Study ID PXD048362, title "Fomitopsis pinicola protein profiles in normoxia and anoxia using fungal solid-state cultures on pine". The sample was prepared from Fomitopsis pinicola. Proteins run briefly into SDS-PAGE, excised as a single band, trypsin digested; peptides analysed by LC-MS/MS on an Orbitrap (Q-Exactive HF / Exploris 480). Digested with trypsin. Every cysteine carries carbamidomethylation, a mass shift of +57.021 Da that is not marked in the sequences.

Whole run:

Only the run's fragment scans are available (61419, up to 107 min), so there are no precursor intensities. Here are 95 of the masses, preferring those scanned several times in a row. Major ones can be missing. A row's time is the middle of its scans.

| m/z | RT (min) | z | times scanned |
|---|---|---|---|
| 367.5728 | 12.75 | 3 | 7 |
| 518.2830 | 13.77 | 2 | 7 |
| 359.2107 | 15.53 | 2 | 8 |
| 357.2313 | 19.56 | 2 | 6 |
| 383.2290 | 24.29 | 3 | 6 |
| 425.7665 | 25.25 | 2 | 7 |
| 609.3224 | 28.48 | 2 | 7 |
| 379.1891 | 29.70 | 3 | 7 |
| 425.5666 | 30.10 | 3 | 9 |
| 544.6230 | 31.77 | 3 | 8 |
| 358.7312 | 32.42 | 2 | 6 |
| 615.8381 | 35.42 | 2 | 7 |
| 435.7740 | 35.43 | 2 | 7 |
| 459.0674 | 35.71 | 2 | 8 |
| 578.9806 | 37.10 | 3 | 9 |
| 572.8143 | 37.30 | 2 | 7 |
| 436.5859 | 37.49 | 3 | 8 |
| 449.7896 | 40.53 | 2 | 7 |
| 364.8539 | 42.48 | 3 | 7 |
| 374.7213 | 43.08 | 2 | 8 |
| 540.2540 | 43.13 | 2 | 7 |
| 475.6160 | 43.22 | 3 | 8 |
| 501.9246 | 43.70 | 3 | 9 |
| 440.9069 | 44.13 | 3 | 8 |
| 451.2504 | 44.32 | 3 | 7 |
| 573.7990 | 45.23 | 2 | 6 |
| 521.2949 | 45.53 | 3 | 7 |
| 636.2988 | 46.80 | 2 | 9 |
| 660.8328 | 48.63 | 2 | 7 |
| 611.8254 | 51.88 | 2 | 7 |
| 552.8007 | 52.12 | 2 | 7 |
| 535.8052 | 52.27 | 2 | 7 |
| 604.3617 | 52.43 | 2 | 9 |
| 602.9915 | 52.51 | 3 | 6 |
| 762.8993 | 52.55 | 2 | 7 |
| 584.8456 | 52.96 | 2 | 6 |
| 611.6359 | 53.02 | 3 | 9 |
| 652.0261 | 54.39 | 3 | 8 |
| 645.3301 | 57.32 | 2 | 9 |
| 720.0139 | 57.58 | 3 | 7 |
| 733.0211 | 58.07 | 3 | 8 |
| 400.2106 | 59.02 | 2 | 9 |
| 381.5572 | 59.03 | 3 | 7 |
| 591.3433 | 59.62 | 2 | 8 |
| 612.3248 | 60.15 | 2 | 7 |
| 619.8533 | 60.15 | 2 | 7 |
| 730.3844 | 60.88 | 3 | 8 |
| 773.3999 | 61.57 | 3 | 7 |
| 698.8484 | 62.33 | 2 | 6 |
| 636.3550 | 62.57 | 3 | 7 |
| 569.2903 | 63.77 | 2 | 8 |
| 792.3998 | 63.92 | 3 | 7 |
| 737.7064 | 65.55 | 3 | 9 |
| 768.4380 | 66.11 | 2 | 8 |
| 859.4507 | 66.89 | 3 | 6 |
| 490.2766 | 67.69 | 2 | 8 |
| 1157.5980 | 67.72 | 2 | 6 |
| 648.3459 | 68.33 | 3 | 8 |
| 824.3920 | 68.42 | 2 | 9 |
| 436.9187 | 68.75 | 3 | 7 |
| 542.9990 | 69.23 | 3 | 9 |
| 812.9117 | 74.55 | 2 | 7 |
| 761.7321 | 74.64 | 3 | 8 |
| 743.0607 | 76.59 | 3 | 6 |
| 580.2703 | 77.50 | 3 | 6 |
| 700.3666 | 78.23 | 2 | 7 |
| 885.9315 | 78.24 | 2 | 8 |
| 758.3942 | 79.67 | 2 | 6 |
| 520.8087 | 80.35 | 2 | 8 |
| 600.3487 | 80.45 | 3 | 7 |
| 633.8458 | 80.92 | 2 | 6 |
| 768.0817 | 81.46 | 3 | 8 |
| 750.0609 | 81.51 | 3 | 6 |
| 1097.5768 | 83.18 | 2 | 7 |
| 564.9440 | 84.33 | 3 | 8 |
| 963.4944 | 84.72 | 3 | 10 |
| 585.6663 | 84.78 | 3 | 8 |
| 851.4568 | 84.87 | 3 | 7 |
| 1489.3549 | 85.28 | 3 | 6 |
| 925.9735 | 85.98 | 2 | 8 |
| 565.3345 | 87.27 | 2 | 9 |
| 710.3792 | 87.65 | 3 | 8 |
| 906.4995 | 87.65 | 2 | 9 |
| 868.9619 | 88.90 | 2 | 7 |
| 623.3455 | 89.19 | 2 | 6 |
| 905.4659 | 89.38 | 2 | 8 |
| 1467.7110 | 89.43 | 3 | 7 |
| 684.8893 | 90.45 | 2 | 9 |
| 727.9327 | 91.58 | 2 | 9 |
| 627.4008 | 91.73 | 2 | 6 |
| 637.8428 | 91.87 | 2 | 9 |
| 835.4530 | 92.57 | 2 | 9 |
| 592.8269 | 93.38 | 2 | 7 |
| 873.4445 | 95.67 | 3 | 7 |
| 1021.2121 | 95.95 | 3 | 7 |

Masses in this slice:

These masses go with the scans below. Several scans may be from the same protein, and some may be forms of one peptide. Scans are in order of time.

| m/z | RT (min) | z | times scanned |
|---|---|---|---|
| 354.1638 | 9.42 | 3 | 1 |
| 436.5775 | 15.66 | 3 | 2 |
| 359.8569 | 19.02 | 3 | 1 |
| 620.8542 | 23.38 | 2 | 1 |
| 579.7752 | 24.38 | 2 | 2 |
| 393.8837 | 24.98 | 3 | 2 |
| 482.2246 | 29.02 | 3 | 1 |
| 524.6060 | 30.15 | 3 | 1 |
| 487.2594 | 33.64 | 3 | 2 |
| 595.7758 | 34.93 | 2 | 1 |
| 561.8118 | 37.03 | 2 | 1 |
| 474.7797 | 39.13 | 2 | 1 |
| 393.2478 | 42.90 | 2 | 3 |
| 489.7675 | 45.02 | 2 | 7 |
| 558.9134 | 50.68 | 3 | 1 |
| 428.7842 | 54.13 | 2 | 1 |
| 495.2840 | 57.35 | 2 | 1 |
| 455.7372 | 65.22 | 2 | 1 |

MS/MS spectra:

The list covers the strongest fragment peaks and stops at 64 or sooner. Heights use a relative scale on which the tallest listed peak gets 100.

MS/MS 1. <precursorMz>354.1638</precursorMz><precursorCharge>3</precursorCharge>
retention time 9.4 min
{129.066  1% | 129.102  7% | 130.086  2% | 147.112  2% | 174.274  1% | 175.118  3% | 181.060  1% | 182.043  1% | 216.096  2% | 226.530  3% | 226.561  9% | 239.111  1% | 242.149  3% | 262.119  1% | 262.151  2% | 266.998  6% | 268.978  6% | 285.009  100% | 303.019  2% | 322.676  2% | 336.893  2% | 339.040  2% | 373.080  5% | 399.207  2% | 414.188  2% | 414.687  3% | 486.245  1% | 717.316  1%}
Leading candidate: SQQGSSSHSR
P(correct): 90%
Fragment assignments: y1 175.118; b2 216.096; y2 262.151; y3 399.207; y8-H2O²⁺ 414.188; y8-NH3²⁺ 414.687; y4 486.245; y7 717.316

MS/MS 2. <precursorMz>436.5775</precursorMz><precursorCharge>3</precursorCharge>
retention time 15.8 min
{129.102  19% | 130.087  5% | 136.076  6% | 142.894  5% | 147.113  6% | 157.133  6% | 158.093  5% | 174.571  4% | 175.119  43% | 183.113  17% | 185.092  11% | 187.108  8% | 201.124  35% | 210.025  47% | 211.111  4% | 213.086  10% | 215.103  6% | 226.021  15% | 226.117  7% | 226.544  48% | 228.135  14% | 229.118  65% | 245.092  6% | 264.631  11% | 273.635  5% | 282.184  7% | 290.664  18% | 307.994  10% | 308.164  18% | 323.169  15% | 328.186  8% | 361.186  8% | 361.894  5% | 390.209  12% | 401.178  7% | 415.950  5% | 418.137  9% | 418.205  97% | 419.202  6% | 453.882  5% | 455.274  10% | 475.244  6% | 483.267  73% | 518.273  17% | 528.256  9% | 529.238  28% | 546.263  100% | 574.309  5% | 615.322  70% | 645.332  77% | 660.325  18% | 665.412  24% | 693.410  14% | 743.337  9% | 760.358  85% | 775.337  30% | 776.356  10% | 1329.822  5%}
Leading candidate: ARPSAPLPQSQR
P(correct): 99%
Fragment assignments: y1-NH3 158.093; y1 175.119; b6²⁺ 290.664; y5²⁺ 308.164; y3 390.209; a5 455.274; b5 483.267; y4 518.273; y5 615.322; a7 665.412; b7 693.410

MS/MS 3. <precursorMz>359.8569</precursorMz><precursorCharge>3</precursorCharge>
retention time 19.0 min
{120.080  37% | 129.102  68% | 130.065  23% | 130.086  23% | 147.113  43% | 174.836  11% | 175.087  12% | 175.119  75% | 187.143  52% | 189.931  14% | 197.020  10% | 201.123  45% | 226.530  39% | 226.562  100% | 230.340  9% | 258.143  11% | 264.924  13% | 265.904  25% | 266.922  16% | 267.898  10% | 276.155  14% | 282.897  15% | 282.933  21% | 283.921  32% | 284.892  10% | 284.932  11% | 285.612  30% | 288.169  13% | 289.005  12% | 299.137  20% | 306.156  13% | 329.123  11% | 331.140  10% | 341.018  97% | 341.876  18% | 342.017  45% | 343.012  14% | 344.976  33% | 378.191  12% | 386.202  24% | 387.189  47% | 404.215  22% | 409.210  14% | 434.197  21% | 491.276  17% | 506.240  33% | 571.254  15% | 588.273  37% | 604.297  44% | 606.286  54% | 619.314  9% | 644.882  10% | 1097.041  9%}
Leading candidate: no confident match

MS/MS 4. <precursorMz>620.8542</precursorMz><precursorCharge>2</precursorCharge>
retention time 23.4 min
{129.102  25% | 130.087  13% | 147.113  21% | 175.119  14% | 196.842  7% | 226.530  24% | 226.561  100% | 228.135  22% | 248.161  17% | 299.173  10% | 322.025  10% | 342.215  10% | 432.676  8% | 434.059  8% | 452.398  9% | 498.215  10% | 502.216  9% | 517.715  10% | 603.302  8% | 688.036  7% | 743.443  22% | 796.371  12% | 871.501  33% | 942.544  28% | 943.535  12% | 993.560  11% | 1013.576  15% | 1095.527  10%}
Leading candidate: GGLAAQLRPETK
P(correct): 99%
Fragment assignments: y1-H2O 129.102; y1-NH3 130.087; y1 147.113; b3 228.135; y2 248.161; b4 299.173; y6 743.443; y7 871.501; y8 942.544; y9 1013.576

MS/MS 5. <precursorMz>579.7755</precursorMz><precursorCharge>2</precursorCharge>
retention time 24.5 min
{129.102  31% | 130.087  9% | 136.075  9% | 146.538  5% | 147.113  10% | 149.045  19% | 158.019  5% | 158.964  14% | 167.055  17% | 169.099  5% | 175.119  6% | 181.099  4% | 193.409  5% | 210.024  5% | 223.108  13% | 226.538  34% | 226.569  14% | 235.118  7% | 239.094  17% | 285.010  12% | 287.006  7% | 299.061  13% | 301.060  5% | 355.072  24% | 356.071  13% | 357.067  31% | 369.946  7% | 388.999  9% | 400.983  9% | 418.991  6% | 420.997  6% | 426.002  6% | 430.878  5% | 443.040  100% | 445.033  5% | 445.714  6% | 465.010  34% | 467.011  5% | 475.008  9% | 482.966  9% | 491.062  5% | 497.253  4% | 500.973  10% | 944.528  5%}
Leading candidate: no confident match

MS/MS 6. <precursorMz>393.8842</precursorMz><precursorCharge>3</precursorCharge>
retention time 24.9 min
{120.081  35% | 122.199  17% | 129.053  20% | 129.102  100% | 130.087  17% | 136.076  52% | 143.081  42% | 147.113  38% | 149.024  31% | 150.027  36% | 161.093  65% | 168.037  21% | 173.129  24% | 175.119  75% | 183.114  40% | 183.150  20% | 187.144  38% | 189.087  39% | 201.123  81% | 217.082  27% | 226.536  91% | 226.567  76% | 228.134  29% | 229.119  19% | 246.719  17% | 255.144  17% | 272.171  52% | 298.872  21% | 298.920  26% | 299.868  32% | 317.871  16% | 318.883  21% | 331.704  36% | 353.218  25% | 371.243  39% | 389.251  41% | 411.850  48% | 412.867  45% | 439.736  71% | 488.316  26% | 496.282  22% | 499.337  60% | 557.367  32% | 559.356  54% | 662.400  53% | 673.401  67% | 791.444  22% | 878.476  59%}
Leading candidate: STLSEYKVPR
P(correct): 99%
Fragment assignments: Y immonium 136.076; a2 161.093; y1 175.119; b2 189.087; y2-NH3 255.144; y2 272.171; y5²⁺ 331.704; y3 371.243; y7²⁺ 439.736; y8²⁺ 496.282; y4 499.337; y5 662.400; y6 791.444; y7 878.476

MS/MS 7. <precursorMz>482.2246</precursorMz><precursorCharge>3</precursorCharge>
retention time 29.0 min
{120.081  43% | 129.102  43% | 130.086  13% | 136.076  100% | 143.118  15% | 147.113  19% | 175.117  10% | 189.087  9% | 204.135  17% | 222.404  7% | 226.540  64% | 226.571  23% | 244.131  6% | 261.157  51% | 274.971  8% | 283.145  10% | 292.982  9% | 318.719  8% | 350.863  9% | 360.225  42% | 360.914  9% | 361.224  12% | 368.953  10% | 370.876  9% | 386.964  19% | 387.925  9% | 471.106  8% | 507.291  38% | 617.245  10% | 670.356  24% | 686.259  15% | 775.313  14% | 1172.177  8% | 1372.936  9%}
Leading candidate: KDEDESAYFVGGK
P(correct): 99%
Fragment assignments: F immonium 120.081; y1-H2O 129.102; y1-NH3 130.086; Y immonium 136.076; y1 147.113; y2 204.135; b2 244.131; y3 261.157; y4 360.225; y5 507.291; b5 617.245; y6 670.356; b6-H2O 686.259; b7 775.313

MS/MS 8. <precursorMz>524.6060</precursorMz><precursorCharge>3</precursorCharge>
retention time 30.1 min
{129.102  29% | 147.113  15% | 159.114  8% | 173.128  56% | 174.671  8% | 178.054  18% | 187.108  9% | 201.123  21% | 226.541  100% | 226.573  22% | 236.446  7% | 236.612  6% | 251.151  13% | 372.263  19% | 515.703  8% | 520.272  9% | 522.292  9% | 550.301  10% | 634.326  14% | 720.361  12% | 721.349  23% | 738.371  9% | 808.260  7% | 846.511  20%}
Leading candidate: HLIDATSLSNTNSAK
P(correct): 99%
Fragment assignments: y1-H2O 129.102; y1 147.113; y2-NH3 201.123; b2 251.151; y5 520.272; b5 550.301; y6 634.326; b7-H2O 720.361; y7 721.349; b7 738.371

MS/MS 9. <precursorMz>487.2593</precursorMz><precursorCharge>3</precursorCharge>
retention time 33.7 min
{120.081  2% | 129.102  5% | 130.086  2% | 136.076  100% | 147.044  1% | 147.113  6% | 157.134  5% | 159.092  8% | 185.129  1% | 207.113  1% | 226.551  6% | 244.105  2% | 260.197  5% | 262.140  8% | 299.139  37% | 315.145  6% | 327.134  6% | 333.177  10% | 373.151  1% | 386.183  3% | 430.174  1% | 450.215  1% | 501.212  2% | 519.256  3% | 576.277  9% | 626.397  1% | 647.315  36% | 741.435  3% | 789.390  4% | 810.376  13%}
Leading candidate: unidentified
Some peaks fit a peptide that may have been co-isolated: YYAGWADK, 2+, precursor 487.22. Ions: y1 147.113; y2 262.140; b2 327.134; y3 333.177; y4 519.256; y5 576.277; y6 647.315; y7 810.376

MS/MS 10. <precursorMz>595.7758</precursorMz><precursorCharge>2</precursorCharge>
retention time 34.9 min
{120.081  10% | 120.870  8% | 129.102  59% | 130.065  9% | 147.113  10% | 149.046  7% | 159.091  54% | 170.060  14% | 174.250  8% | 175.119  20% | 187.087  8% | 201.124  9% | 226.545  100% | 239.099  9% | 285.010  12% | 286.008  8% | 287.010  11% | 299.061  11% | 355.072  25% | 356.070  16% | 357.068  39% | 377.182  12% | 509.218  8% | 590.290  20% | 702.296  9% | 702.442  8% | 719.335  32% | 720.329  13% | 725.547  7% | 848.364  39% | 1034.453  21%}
Leading candidate: GVWEENVSDR
P(correct): 99%
Fragment assignments: a2 129.102; W immonium 159.091; y1 175.119; y3 377.182; y8-NH3²⁺ 509.218; y5 590.290; y6-NH3 702.296; y6 719.335; y7 848.364; y8 1034.453

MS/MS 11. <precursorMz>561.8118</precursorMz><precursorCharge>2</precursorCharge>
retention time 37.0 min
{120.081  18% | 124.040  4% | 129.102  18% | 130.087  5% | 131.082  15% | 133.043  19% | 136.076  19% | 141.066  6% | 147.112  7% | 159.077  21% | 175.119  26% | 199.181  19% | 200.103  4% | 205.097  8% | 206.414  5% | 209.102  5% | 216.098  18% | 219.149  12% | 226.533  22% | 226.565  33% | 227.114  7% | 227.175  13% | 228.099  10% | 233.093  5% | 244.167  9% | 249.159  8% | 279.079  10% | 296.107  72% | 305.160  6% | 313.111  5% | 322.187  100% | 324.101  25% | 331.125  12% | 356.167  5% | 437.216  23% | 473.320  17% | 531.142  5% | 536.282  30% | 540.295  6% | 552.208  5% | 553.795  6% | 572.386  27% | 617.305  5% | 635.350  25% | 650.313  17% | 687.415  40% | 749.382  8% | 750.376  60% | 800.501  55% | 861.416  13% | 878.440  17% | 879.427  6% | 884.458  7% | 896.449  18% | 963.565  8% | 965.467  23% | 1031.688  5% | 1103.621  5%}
Leading candidate: IIFVSSGSANK
P(correct): 90%
Fragment assignments: F immonium 120.081; y1-H2O 129.102; y1-NH3 130.087; y1 147.112; a2 199.181; b2 227.175; b4 473.320; y7 650.313; y8 749.382; y9-H2O 878.440; y9-NH3 879.427; y9 896.449
Probably mixed in: GTSQDVVDFR, 2+, precursor 562.27. Ions: b2 159.077; y1 175.119; y2 322.187; y3 437.216; y4 536.282; y5 635.350; y6 750.376; y8 965.467

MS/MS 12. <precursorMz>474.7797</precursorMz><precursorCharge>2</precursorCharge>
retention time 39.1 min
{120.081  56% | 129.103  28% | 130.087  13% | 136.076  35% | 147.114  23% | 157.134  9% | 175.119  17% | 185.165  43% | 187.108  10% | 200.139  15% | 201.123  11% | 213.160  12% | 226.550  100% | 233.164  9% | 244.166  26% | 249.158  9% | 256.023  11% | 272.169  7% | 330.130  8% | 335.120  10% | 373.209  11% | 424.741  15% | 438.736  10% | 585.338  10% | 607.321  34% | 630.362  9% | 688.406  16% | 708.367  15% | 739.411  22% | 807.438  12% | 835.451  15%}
Leading candidate: unassigned

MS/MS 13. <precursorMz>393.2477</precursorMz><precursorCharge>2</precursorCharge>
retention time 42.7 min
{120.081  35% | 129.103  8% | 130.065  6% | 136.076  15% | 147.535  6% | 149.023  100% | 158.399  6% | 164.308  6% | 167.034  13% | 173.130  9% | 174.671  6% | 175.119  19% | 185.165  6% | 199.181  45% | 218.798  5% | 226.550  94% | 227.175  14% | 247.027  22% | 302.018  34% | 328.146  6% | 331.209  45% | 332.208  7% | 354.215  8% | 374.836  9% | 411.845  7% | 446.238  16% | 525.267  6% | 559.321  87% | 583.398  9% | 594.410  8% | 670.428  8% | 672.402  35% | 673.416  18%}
Leading candidate: LLLDGVR
P(correct): 75%
Other contenders: ILLDGVR 10%
Fragment assignments, taking the likeliest candidate: y1 175.119; a2 199.181; b2 227.175; y3 331.209; y4 446.238; y5 559.321; y6 672.402

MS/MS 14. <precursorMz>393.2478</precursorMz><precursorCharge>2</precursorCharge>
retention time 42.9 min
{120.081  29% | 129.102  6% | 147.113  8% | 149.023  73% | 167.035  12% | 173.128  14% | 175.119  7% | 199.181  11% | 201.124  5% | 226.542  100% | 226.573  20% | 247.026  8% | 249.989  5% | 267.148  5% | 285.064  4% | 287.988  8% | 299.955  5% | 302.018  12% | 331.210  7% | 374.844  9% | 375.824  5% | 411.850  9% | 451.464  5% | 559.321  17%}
Leading candidate: LLLDGVR
P(correct): 35%
Other contenders: ILLDGVR 5%
Fragment assignments, taking the likeliest candidate: y1 175.119; a2 199.181; y3 331.210; y5 559.321

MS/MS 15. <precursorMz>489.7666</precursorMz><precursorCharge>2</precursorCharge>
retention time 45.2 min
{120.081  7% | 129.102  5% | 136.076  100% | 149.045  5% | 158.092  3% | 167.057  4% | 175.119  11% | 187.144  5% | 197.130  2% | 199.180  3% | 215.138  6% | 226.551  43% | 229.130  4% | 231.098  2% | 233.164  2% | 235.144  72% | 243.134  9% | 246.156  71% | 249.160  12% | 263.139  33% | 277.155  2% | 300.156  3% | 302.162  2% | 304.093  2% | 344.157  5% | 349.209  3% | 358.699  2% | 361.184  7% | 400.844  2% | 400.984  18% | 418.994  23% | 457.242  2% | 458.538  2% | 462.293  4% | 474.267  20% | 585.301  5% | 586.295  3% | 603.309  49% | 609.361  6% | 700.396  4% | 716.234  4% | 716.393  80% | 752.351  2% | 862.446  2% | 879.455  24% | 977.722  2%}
Leading candidate: VYIEIDAR
P(correct): 95%
Fragment assignments: Y immonium 136.076; y1-NH3 158.092; y1 175.119; internal-IE-CO 215.138; y2-NH3 229.130; a2 235.144; internal-IE 243.134; y2 246.156; internal-YI-CO 249.160; b2 263.139; internal-YI 277.155; internal-IDA 300.156; y3-NH3 344.157; y6²⁺ 358.699; y3 361.184; y4-NH3 457.242; y4 474.267; y5-H2O 585.301; y5 603.309; y6 716.393; y7 879.455

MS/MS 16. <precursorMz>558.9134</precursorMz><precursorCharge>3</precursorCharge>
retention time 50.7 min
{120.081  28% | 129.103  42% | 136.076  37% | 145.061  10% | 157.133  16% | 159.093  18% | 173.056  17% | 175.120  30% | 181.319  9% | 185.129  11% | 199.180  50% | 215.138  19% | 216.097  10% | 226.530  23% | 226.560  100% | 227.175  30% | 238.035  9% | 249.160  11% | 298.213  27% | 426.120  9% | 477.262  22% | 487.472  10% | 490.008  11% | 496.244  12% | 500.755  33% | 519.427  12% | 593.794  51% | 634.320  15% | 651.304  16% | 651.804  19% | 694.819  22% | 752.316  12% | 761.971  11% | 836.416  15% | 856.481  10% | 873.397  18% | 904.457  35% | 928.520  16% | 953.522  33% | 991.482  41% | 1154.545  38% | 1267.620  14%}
Leading candidate: DGNSDWFNYSTGRR
P(correct): 90%
Fragment assignments: F immonium 120.081; Y immonium 136.076; a2 145.061; W immonium 159.093; b2 173.056; y1 175.120; y8²⁺ 500.755; y9²⁺ 593.794; y10²⁺ 651.304; y10²⁺ iso1 651.804; y11²⁺ 694.819; y7-NH3 836.416

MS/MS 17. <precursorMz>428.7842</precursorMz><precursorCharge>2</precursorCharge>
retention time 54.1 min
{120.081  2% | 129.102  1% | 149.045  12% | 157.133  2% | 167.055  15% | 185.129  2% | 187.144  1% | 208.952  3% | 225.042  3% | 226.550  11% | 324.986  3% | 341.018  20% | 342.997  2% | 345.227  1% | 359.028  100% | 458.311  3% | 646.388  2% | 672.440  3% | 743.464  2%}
Leading candidate: LATLIGIR
P(correct): 90%
Fragment assignments: a2 157.133; b2 185.129; y3 345.227; y4 458.311; y6 672.440; y7 743.464

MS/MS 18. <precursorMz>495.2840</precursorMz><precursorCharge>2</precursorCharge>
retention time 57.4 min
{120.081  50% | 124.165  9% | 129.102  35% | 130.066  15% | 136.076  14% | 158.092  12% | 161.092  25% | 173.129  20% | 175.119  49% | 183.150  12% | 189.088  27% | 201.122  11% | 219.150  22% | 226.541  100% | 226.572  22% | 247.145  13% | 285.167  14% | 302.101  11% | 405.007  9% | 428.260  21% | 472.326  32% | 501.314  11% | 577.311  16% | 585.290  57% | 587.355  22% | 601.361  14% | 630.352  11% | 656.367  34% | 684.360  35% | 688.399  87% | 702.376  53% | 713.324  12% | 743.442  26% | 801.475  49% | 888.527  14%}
Leading candidate: TSLSELIAR
P(correct): 99%
Fragment assignments: y1-NH3 158.092; a2 161.092; y1 175.119; b2 189.088; y4 472.326; y5 601.361; y6 688.399; y7 801.475; y8 888.527

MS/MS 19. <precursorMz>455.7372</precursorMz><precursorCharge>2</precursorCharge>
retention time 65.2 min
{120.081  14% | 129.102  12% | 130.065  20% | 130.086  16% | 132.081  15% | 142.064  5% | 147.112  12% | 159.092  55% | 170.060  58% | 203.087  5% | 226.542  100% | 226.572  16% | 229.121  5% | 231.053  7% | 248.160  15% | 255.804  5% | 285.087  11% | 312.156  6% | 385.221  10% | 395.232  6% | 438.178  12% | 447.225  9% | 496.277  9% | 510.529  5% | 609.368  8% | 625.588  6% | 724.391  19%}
Leading candidate: WDLTFTK
P(correct): 99%
Fragment assignments: F immonium 120.081; y1-H2O 129.102; y1-NH3 130.086; y1 147.112; W immonium 159.092; y2 248.160; y3 395.232; parent-NH3²⁺ 447.225; y4 496.277; y5 609.368; y6 724.391

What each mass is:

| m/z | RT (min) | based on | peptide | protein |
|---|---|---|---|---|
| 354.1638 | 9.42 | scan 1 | SQQGSSSHSR | DUF6534 domain-containing protein (S8DZE6) |
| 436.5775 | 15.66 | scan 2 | ARPSAPLPQSQR | DUF1682-domain-containing protein (S8EFJ4) |
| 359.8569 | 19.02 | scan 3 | unknown | - |
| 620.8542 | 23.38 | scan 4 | GGLAAQLRPETK | DUF1682-domain-containing protein (S8EFJ4) |
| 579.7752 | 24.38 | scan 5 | unknown | - |
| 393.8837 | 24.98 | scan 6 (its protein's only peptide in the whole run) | STLSEYKVPR | Alcohol dehydrogenase IV (A0A165PII0) (rests on one peptide) |
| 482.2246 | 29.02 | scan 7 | KDEDESAYFVGGK | Hyaluronan/mRNA-binding protein domain-containing protein (S8EJ80) |
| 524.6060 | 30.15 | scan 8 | HLIDATSLSNTNSAK | SCD domain-containing protein (S8EG01) |
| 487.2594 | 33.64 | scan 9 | unknown | - |
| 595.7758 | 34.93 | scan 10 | GVWEENVSDR | SCD domain-containing protein (S8EG01) |
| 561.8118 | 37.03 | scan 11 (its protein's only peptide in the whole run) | IIFVSSGSANK | NAD-binding protein (S8EKD1) (rests on one peptide) |
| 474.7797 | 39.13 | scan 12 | unknown | - |
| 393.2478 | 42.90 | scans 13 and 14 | LLLDGVR (I or L uncertain) | SCD domain-containing protein (S8EG01) |
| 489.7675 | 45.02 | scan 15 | VYIEIDAR | Hyaluronan/mRNA-binding protein domain-containing protein (S8EJ80) |
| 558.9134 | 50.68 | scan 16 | DGNSDWFNYSTGRR | DUF1682-domain-containing protein (S8EFJ4) |
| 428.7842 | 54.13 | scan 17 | LATLIGIR | SCD domain-containing protein (S8EG01) |
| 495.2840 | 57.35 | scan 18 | TSLSELIAR | SCD domain-containing protein (S8EG01) |
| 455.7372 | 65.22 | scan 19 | WDLTFTK | DUF1682-domain-containing protein (S8EFJ4) |

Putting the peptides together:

- Scans 2, 4, 16 and 19: 4 peptides of DUF1682-domain-containing protein (FOMPIDRAFT_1142145, S8EFJ4, Fomitopsis schrenkii). These scans cover residues 93-106, 181-187, 244-255 and 299-310 of its 382 residues.
- Scans 7 and 15: 2 peptides of Hyaluronan/mRNA-binding protein domain-containing protein (FOMPIDRAFT_1021960, S8EJ80, Fomitopsis schrenkii). These scans cover residues 264-276 and 292-299 of its 363 residues.
- Scans 8, 10, 13, 17 and 18: 5 peptides of SCD domain-containing protein (FOMPIDRAFT_1116844, S8EG01, Fomitopsis schrenkii). These scans cover residues 244-252, 515-524, 757-771, 813-820 and 1113-1119 of its 1420 residues. Scan 14 may belong here too.